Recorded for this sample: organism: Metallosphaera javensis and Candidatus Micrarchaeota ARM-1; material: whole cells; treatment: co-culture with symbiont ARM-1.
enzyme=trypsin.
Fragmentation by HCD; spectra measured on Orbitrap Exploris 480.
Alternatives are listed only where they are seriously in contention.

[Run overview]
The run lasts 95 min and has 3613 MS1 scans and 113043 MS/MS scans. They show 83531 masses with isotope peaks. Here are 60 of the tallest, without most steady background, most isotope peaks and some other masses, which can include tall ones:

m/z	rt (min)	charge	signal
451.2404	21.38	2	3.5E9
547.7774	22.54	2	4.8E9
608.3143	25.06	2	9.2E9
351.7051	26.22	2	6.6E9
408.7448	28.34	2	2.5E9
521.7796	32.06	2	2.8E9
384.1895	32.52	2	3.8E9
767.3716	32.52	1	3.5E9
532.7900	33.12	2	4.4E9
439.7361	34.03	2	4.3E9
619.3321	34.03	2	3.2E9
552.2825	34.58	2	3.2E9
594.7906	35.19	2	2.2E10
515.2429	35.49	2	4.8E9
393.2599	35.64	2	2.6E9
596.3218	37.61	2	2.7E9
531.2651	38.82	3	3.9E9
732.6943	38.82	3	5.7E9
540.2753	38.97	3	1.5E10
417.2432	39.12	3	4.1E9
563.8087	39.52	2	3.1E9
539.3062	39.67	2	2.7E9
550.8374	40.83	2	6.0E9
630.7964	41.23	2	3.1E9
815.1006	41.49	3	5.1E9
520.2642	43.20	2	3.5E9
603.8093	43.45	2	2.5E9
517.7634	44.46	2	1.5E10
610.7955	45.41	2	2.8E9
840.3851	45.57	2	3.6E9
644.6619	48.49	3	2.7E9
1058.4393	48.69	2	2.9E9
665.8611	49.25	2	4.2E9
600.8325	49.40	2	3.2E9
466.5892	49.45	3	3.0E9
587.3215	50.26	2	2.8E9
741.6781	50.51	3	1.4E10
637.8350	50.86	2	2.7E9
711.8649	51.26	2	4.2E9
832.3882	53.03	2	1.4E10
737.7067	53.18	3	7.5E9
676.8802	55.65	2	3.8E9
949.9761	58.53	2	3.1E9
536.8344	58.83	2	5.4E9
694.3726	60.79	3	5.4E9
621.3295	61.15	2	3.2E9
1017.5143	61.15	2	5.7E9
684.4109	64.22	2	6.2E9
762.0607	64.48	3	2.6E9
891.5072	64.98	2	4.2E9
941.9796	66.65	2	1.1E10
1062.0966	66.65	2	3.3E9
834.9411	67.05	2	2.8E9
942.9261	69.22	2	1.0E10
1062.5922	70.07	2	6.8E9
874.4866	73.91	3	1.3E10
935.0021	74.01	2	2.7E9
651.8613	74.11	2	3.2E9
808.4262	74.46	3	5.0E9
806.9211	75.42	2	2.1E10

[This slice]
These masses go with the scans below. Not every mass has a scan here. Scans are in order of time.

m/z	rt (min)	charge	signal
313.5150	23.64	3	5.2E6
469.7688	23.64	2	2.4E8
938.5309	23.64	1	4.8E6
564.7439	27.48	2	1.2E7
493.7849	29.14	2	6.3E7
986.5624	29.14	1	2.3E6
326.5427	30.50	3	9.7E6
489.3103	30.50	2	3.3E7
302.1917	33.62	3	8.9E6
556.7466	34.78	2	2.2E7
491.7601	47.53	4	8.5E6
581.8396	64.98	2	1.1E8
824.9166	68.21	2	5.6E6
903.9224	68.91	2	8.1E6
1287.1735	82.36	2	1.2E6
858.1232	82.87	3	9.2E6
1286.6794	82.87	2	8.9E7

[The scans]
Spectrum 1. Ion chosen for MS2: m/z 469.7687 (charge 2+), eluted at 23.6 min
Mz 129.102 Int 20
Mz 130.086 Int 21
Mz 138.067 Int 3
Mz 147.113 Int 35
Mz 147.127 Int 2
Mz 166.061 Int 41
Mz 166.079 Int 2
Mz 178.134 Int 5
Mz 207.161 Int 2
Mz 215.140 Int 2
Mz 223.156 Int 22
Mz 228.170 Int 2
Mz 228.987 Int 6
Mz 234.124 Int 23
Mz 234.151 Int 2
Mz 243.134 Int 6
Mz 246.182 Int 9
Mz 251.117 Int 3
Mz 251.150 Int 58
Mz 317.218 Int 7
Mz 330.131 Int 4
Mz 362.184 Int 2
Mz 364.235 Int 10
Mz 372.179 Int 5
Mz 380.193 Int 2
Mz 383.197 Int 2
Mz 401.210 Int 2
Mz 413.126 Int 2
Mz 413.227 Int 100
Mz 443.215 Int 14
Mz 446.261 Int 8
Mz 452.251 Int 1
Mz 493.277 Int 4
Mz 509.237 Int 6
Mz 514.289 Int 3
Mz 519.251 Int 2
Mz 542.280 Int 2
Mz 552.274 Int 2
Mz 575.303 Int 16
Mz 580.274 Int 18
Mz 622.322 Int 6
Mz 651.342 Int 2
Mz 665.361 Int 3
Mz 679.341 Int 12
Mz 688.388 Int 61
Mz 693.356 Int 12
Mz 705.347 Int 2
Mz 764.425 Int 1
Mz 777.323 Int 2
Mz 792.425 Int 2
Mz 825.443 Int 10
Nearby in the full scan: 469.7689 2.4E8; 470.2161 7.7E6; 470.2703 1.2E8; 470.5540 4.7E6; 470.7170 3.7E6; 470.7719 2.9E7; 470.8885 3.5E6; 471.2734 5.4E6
Best match: IEHELGLK (confident, 99%)
Assigned peaks:
  147.113 y1
  317.218 y3
  825.443 y7
  413.227 y7²⁺
  243.134 b2
  380.193 b3
  509.237 b4
  622.322 b5
  679.341 b6
  792.425 b7
  129.102 y1-H2O
  130.086 y1-NH3
  362.184 b3-H2O
  215.140 a2
  651.342 a6

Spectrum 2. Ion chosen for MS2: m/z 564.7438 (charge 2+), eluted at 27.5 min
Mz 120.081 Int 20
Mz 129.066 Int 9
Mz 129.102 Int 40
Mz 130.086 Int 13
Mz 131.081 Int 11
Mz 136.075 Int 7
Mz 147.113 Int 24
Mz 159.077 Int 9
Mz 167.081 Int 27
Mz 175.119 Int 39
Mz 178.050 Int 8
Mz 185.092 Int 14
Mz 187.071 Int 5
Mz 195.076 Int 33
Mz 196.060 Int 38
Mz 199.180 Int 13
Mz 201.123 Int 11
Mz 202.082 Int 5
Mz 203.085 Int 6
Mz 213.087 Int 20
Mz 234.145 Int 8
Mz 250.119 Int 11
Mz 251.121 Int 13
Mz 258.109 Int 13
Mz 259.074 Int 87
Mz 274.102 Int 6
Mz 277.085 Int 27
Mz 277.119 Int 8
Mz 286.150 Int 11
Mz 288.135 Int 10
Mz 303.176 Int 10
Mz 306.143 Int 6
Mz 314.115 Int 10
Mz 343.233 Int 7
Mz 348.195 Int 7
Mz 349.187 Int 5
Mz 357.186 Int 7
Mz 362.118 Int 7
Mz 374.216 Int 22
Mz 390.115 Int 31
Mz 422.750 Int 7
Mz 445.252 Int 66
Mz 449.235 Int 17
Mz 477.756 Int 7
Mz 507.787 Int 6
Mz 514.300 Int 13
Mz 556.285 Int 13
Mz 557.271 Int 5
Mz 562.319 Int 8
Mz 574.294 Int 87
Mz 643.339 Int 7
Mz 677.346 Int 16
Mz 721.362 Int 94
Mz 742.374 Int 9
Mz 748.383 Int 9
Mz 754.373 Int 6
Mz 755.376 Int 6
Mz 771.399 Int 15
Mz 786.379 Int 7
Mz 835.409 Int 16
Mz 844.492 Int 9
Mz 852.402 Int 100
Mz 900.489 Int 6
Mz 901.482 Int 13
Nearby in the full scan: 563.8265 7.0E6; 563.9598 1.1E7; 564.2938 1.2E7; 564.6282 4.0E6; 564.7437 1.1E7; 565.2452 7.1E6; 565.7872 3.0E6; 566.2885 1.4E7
Best match: EM[+15.9949]MFEAAQR (confident, 99%)
Assigned peaks:
  175.119 y1
  303.176 y2
  374.216 y3
  445.252 y4
  574.294 y5
  721.362 y6
  852.402 y7
  277.085 b2
  286.150 y2-NH3
  357.186 y3-NH3
  556.285 y5-H2O
  557.271 y5-NH3
  213.087 b2-CH4SO
  259.074 b2-H2O
  390.115 b3-H2O
  277.119 internal FE
  120.081 imm(F)

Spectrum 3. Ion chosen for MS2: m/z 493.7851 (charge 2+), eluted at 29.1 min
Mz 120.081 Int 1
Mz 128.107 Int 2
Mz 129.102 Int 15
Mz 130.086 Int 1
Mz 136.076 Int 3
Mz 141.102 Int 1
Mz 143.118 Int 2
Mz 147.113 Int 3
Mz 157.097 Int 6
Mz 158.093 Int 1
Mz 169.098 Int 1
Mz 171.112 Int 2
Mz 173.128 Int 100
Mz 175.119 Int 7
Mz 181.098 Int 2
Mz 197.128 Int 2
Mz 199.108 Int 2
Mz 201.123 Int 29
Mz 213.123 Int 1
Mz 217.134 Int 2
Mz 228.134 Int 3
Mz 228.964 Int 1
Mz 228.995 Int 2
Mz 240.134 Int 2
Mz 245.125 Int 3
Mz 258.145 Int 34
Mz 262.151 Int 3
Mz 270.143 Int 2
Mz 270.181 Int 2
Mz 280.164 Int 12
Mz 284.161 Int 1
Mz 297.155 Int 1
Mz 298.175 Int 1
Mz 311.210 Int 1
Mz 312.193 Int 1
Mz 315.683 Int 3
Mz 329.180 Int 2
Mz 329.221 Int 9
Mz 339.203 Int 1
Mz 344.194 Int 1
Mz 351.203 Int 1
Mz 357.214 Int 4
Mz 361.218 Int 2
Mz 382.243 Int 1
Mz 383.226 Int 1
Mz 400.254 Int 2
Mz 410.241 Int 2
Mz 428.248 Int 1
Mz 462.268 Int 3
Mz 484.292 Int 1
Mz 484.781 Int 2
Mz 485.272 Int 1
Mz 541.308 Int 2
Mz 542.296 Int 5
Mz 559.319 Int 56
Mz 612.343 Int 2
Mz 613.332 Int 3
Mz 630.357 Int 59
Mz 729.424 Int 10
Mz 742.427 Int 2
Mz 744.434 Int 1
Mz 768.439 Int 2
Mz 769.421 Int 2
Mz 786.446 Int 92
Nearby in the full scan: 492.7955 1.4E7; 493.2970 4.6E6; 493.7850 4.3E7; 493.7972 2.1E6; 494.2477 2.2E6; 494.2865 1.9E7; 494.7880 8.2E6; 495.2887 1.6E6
Best match: SLGVAPTVSR (confident, 99%)
Assigned peaks:
  175.119 y1
  262.151 y2
  361.218 y3
  462.268 y4
  559.319 y5
  280.164 y5²⁺
  630.357 y6
  315.683 y6²⁺
  729.424 y7
  786.446 y8
  201.123 b2
  258.145 b3
  357.214 b4
  428.248 b5
  158.093 y1-NH3
  245.125 y2-NH3
  344.194 y3-NH3
  541.308 y5-H2O
  542.296 y5-NH3
  612.343 y6-H2O
  613.332 y6-NH3
  768.439 y8-H2O
  769.421 y8-NH3
  240.134 b3-H2O
  339.203 b4-H2O
  410.241 b5-H2O
  173.128 a2
  329.221 a4
  400.254 a5
  484.781 precursor-H2O²⁺
  485.272 precursor-NH3²⁺
  129.102 internal GV-CO
  141.102 internal AP-CO
  143.118 internal LG-CO
  157.097 internal GV
  169.098 internal AP
  171.112 internal LG
  181.098 internal PT-H2O
  199.108 internal PT
  228.134 internal GVA
  270.143 internal APT
  270.181 internal LGV
  298.175 internal PTV

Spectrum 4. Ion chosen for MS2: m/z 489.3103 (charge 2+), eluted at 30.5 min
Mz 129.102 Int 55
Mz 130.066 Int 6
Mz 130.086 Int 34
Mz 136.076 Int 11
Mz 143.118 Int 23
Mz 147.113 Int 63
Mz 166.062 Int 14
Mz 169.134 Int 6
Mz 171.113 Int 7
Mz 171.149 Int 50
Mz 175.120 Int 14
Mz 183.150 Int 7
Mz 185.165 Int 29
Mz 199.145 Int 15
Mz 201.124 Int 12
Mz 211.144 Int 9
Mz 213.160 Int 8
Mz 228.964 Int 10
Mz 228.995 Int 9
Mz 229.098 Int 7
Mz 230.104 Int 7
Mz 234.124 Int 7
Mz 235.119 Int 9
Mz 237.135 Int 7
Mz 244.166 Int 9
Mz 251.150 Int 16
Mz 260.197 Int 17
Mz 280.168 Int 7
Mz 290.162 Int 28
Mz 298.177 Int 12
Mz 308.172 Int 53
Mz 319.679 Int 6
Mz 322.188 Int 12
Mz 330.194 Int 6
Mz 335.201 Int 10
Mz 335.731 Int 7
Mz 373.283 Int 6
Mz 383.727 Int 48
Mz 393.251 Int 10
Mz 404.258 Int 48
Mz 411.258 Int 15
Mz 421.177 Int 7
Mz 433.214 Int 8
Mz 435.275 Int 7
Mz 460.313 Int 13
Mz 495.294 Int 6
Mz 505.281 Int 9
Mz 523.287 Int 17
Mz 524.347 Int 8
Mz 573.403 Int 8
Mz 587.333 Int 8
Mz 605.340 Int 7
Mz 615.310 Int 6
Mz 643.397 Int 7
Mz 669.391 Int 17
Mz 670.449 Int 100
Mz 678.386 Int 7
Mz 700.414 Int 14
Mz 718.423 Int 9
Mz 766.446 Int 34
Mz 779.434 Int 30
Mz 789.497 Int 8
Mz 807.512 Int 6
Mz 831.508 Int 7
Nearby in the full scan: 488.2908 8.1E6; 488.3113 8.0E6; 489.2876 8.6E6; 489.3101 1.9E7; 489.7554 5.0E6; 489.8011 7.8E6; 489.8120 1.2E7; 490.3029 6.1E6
Best match: AVHPISLLK (confident, 99%)
Assigned peaks:
  147.113 y1
  260.197 y2
  373.283 y3
  460.313 y4
  670.449 y6
  335.731 y6²⁺
  807.512 y7
  404.258 y7²⁺
  171.113 b2
  308.172 b3
  605.340 b6
  718.423 b7
  831.508 b8
  129.102 y1-H2O
  130.086 y1-NH3
  789.497 y7-H2O
  290.162 b3-H2O
  587.333 b6-H2O
  700.414 b7-H2O
  143.118 a2
  183.150 internal PI-CO
  201.124 internal IS
  211.144 internal PI
  235.119 internal HP
  237.135 internal VH
  298.177 internal PIS
  411.258 internal PISL
  524.347 internal PISLL

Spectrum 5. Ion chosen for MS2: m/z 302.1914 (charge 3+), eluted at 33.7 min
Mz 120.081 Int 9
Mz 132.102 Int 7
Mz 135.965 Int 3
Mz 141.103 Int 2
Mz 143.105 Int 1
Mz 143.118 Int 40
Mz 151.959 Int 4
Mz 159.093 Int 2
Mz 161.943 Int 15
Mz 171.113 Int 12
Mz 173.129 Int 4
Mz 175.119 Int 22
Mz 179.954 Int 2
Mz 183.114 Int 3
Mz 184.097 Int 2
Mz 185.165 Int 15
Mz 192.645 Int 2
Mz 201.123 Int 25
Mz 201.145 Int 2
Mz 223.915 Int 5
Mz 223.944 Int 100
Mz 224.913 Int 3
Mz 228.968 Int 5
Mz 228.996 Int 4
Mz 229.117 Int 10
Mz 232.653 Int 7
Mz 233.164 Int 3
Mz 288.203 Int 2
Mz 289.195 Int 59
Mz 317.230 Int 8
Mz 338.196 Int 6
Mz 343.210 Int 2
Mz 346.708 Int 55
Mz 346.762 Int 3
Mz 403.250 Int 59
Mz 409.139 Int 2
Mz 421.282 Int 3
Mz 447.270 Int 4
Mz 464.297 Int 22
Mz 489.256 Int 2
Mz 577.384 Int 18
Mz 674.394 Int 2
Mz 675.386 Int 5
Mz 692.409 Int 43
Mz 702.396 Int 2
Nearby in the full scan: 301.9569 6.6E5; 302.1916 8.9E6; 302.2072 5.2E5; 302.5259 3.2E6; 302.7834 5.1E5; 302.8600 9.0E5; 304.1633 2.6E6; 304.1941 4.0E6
Best match: VIDLFK[+14.0157]R (probable, 85%); another sequence or form (unlikely, 15%)
Assigned peaks:
  175.119 y1
  317.230 y2
  464.297 y3
  232.653 y3²⁺
  577.384 y4
  289.195 y4²⁺
  692.409 y5
  346.708 y5²⁺
  403.250 y6²⁺
  447.270 y3-NH3
  674.394 y5-H2O
  675.386 y5-NH3
  338.196 y5-NH3²⁺
  185.165 a2
  201.123 internal ID-CO
  229.117 internal ID
  120.081 imm(F)

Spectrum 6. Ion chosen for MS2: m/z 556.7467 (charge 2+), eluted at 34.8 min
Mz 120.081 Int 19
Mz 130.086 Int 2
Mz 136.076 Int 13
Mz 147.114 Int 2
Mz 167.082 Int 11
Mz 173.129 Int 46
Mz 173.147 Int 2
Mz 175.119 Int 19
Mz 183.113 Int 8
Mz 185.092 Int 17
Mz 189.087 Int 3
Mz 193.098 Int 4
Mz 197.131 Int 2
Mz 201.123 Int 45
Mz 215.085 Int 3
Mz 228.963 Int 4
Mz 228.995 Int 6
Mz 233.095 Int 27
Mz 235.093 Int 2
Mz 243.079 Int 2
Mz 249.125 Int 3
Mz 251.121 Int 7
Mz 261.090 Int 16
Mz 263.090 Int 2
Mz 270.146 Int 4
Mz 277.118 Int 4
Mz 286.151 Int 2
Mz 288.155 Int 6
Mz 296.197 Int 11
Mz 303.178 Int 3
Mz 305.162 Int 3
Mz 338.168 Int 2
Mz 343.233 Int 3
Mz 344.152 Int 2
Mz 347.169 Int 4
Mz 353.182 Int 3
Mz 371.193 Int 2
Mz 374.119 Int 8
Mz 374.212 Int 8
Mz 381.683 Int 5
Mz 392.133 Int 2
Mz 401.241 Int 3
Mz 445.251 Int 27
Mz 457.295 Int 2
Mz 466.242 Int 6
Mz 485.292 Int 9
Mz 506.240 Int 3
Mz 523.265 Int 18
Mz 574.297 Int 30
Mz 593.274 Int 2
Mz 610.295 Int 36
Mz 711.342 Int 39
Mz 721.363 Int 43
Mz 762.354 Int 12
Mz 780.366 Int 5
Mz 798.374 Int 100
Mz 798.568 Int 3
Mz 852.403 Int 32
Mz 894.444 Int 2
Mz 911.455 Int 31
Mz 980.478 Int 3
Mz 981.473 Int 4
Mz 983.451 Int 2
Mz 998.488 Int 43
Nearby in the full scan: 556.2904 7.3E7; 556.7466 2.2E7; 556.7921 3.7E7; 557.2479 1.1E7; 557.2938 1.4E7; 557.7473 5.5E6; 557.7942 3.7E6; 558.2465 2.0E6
Against scan 2, this peptide measures about 15.99 Da lighter. Recurring here: that scan's y1, y2, y3, y4, y5, y6 and y7. Shifted by that mass: that scan's b2 to 261.090.
Best match: EMMFEAAQR (confident, 99%)
Assigned peaks:
  175.119 y1
  303.178 y2
  374.212 y3
  445.251 y4
  574.297 y5
  721.363 y6
  852.403 y7
  983.451 y8
  261.090 b2
  392.133 b3
  286.151 y2-NH3
  243.079 b2-H2O
  374.119 b3-H2O
  233.095 a2
  120.081 imm(F)

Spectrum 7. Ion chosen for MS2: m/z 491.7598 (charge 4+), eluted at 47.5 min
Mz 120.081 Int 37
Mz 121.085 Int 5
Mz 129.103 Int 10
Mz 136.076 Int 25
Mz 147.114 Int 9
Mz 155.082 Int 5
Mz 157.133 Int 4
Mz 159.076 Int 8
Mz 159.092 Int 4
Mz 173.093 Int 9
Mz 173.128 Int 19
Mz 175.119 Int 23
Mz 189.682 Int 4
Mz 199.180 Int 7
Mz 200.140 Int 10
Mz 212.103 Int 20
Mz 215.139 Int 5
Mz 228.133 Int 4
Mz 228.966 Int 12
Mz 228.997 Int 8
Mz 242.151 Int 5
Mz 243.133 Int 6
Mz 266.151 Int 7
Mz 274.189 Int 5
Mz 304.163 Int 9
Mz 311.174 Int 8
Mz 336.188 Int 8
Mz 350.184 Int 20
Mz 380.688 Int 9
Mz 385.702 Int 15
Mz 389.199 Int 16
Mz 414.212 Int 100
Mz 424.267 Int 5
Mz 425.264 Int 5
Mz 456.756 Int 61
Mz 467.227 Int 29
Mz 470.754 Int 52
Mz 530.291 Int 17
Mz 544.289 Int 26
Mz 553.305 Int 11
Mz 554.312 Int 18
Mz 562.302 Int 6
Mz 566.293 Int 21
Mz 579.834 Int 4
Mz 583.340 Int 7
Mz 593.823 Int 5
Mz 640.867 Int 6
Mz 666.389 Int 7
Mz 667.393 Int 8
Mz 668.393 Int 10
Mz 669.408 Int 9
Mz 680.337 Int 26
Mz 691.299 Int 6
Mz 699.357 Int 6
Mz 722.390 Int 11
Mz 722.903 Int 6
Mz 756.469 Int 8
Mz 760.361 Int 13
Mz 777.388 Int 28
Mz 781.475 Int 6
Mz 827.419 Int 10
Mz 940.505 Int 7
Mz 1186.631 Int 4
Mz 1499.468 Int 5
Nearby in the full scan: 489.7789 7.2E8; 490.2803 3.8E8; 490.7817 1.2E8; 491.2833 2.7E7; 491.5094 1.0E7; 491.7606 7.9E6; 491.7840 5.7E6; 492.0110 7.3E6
Best match: RYELHAGVFIPNVYER isolated at M+1 (confident, 99%)
Assigned peaks:
  175.119 y1
  304.163 y2
  467.227 y3
  566.293 y4
  680.337 y5
  777.388 y6
  389.199 y6²⁺
  562.302 b4
  699.357 b5
  350.184 b5²⁺
  385.702 b6²⁺
  827.419 b7
  414.212 b7²⁺
  1186.631 b10
  593.823 b10²⁺
  760.361 y6-NH3
  380.688 y6-NH3²⁺
  544.289 b4-H2O
  212.103 internal PN
  215.139 internal EL-CO
  228.133 internal AGV
  243.133 internal EL
  311.174 internal PNV
  120.081 imm(F)
  136.076 imm(Y)
  121.085 imm(F) 13C

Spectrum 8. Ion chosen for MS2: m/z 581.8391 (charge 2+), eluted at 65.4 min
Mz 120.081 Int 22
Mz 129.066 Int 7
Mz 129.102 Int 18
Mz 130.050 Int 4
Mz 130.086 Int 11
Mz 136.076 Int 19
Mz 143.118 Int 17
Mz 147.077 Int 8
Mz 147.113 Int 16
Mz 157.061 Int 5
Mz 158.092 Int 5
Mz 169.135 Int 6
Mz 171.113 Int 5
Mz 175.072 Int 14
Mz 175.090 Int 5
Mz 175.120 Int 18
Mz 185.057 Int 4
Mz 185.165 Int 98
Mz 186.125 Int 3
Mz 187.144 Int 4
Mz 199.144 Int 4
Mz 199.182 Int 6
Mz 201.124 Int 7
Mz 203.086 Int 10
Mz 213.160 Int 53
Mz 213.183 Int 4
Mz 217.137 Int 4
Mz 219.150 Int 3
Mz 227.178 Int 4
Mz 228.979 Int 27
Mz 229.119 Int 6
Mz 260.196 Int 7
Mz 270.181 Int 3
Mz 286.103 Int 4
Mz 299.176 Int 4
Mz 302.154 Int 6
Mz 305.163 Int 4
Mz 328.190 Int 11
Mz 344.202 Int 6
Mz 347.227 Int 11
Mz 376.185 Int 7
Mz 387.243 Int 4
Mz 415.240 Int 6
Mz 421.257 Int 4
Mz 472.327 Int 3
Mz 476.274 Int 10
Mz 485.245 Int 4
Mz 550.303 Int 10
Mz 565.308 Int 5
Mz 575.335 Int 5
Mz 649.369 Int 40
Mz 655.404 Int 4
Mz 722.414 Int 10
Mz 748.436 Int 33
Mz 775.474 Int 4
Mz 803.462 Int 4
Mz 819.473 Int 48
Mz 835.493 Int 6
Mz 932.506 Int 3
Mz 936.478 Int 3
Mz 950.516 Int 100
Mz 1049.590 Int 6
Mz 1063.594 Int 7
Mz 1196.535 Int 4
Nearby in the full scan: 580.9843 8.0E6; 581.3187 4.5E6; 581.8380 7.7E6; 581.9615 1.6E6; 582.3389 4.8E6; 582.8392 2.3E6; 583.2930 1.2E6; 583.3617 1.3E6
Best match: VLMAVVEVFR (probable, 90%)
Assigned peaks:
  175.120 y1
  421.257 y3
  550.303 y4
  649.369 y5
  748.436 y6
  819.473 y7
  950.516 y8
  1063.594 y9
  213.160 b2
  344.202 b3
  415.240 b4
  158.092 y1-NH3
  305.163 y2-NH3
  932.506 y8-H2O
  185.165 a2
  387.243 a4
  143.118 internal AV-CO
  171.113 internal AV
  175.090 internal MA-CO
  199.144 internal VV
  201.124 internal VE-CO
  203.086 internal MA
  229.119 internal VE
  270.181 internal AVV
  302.154 internal MAV
  328.190 internal VVE
  376.185 internal EVF
  120.081 imm(F)

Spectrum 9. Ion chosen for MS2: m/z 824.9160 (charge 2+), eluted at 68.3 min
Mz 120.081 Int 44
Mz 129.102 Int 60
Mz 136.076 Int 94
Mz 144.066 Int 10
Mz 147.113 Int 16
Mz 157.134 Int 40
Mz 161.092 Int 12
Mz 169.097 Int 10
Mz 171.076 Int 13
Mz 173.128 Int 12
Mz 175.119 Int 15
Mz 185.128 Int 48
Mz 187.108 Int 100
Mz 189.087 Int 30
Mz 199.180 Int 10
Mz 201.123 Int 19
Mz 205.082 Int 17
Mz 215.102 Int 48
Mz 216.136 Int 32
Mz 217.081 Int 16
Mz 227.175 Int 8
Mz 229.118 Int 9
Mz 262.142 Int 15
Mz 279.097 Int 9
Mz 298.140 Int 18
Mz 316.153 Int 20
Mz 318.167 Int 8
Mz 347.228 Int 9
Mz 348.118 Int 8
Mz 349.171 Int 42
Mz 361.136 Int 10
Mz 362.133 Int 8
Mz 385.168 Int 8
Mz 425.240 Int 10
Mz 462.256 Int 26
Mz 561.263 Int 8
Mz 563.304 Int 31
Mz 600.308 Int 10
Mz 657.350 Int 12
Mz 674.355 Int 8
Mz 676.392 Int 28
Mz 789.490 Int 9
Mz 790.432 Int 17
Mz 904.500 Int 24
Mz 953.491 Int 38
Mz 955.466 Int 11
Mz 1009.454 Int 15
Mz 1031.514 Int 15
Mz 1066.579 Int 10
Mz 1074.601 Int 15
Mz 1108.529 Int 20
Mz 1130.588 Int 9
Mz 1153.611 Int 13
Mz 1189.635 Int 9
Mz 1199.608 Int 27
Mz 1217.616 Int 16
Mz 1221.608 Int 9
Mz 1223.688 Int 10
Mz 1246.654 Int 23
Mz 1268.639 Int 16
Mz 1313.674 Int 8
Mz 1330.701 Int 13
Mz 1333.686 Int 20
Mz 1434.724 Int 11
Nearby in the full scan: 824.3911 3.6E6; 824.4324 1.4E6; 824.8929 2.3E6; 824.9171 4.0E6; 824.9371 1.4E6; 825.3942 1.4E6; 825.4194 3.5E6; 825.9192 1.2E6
Best match: DVTSGDGIDILTISKD (confident, 99%)
Assigned peaks:
  262.142 y2
  349.171 y3
  462.256 y4
  563.304 y5
  676.392 y6
  904.500 y8
  1074.601 y10
  1189.635 y11
  1246.654 y12
  1333.686 y13
  1434.724 y14
  215.102 b2
  316.153 b3
  298.140 b3-H2O
  385.168 b4-H2O
  187.108 a2
  361.136 internal TSGD

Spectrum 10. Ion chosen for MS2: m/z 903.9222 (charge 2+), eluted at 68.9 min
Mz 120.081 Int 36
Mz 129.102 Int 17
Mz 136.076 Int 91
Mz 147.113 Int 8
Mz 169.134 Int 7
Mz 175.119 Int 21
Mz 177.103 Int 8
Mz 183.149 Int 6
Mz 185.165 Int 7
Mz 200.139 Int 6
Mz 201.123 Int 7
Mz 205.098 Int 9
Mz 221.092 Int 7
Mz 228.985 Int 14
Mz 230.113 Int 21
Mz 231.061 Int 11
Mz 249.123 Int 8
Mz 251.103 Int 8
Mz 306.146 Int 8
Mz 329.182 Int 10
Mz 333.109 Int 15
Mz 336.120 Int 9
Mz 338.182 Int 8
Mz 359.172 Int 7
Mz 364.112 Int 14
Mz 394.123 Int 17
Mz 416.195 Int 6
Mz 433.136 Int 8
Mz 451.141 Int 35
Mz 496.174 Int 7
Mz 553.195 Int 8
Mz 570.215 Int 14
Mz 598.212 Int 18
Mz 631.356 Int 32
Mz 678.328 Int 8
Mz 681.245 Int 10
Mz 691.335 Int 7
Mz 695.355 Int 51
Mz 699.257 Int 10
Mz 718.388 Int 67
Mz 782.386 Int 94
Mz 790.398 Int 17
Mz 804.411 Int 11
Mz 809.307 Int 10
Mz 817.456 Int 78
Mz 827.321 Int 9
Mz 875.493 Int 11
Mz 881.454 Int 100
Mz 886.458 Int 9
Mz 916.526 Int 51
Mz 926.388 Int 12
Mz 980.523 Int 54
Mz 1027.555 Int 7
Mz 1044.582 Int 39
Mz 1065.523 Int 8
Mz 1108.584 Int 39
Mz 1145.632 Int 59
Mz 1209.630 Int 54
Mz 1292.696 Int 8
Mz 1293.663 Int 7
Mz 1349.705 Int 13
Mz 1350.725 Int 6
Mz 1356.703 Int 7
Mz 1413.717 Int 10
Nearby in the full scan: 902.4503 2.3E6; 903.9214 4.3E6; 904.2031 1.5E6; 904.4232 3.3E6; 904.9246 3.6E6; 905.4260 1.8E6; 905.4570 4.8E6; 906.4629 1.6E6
Best match: DDYGFTQVVSPLM[+15.9949]YR (confident, 99%)
Assigned peaks:
  175.119 y1
  338.182 y2
  695.355 y5
  782.386 y6
  881.454 y7
  980.523 y8
  1108.584 y9
  1209.630 y10
  1356.703 y11
  1413.717 y12
  231.061 b2
  394.123 b3
  451.141 b4
  598.212 b5
  699.257 b6
  827.321 b7
  926.388 b8
  631.356 y5-CH4SO
  678.328 y5-NH3
  718.388 y6-CH4SO
  817.456 y7-CH4SO
  916.526 y8-CH4SO
  1044.582 y9-CH4SO
  1145.632 y10-CH4SO
  1292.696 y11-CH4SO
  433.136 b4-H2O
  681.245 b6-H2O
  809.307 b7-H2O
  177.103 internal GF-CO
  205.098 internal GF
  221.092 internal YG
  230.113 internal TQ
  249.123 internal FT
  306.146 internal GFT
  329.182 internal TQV
  336.120 internal DYG
  120.081 imm(F)
  136.076 imm(Y)

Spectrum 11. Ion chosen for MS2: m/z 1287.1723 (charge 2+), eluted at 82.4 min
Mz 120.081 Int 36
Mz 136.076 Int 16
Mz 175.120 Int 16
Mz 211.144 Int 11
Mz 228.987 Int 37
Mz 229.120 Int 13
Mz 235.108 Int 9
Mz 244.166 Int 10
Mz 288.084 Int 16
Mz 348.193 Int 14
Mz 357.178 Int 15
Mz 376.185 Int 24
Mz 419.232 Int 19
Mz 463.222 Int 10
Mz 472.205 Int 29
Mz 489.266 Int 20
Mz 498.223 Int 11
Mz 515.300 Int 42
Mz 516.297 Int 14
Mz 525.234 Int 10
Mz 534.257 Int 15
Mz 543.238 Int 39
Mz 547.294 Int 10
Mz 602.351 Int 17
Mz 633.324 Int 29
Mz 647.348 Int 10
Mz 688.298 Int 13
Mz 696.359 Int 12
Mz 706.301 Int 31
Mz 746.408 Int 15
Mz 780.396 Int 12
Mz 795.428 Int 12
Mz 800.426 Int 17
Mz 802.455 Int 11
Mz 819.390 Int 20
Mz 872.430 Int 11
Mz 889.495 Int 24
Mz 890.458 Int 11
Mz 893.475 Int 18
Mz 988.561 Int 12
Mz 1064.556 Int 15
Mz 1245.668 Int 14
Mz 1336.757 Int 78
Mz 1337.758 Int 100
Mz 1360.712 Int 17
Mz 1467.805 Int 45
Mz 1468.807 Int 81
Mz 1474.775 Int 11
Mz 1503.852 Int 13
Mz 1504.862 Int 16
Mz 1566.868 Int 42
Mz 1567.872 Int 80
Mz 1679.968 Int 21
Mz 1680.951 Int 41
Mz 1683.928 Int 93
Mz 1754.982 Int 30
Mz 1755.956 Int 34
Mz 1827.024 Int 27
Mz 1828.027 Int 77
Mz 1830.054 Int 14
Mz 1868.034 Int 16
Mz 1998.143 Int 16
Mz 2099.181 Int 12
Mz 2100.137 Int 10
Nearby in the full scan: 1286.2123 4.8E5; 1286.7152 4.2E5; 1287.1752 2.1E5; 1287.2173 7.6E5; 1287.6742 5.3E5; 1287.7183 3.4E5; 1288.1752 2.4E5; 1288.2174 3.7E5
Best match: DGDLAAYLAPIIDQEVSSILN[+0.9840]QVK (possible, 50%); DGDLAAYLAPIIDQEVSSILNQ[+0.9840]VK (possible, 45%)
Positional isomers that this scan does not fully resolve.
Assigned peaks under the best match:
  489.266 y4
  602.351 y5
  802.455 y7
  889.495 y8
  988.561 y9
  1245.668 y11
  1360.712 y12
  1683.928 y15
  1754.982 y16
  1868.034 y17
  288.084 b3
  472.205 b5
  543.238 b6
  706.301 b7
  819.390 b8
  525.234 b6-H2O
  688.298 b7-H2O
  872.430 b9-H2O
  348.193 internal AYL
  357.178 internal IDQ
  419.232 internal LAAY
  696.359 internal PIIDQE
  136.076 imm(Y)

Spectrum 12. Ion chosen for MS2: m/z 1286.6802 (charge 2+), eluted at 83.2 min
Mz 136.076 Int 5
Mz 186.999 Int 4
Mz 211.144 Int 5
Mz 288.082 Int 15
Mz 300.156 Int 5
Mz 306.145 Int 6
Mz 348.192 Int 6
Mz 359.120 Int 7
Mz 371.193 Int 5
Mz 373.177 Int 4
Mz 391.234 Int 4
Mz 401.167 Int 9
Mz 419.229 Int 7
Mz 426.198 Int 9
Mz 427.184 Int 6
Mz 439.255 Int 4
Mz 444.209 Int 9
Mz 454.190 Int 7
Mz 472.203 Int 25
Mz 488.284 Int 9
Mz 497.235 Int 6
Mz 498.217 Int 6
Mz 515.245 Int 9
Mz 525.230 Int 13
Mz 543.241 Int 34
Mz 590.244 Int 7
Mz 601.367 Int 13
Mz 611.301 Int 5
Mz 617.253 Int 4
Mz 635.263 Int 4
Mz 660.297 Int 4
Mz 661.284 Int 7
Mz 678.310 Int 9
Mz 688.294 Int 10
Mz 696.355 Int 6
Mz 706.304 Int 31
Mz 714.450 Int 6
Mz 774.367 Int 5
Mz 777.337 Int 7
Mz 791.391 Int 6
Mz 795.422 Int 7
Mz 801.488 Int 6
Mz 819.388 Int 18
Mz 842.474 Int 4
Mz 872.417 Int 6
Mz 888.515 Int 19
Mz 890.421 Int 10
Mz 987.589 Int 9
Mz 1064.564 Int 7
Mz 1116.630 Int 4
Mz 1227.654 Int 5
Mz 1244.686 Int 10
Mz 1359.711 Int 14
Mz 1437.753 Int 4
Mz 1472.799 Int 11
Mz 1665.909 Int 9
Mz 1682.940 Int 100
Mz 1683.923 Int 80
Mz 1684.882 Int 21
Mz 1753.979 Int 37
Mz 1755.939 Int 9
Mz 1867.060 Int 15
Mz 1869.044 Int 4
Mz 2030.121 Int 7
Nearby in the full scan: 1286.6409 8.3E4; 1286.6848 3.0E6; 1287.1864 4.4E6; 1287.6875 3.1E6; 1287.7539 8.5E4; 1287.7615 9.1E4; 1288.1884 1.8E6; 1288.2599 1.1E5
Best match: DGDLAAYLAPIIDQEVSSILNQVK (confident, 99%)
Assigned peaks:
  488.284 y4
  601.367 y5
  714.450 y6
  801.488 y7
  888.515 y8
  987.589 y9
  1116.630 y10
  1244.686 y11
  1359.711 y12
  1472.799 y13
  1682.940 y15
  1753.979 y16
  1867.060 y17
  2030.121 y18
  288.082 b3
  401.167 b4
  472.203 b5
  543.241 b6
  706.304 b7
  819.388 b8
  890.421 b9
  1227.654 y11-NH3
  1665.909 y15-NH3
  454.190 b5-H2O
  525.230 b6-H2O
  688.294 b7-H2O
  872.417 b9-H2O
  444.209 a5
  515.245 a6
  678.310 a7
  791.391 a8
  211.144 internal PI
  300.156 internal DLA
  306.145 internal AAY
  348.192 internal AYL
  371.193 internal DLAA
  419.229 internal LAAY
  439.255 internal PIID
  696.355 internal PIIDQE
  136.076 imm(Y)

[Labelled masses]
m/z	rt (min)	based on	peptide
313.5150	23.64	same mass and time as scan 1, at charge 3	IEHELGLK
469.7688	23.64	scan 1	IEHELGLK
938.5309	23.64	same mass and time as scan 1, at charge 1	IEHELGLK
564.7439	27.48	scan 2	EM[+15.9949]MFEAAQR
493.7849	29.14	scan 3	SLGVAPTVSR
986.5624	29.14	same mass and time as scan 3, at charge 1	SLGVAPTVSR
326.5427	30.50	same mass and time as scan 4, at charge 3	AVHPISLLK
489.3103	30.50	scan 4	AVHPISLLK
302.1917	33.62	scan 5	VIDLFK[+14.0157]R
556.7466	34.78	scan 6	EMMFEAAQR
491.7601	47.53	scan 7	RYELHAGVFIPNVYER isolated at M+1
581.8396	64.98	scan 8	VLMAVVEVFR
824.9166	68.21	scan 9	DVTSGDGIDILTISKD
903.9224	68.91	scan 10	DDYGFTQVVSPLM[+15.9949]YR
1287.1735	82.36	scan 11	DGDLAAYLAPIIDQEVSSILN[+0.9840]QVK (site uncertain)
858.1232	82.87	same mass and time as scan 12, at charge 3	DGDLAAYLAPIIDQEVSSILNQVK
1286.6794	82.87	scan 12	DGDLAAYLAPIIDQEVSSILNQVK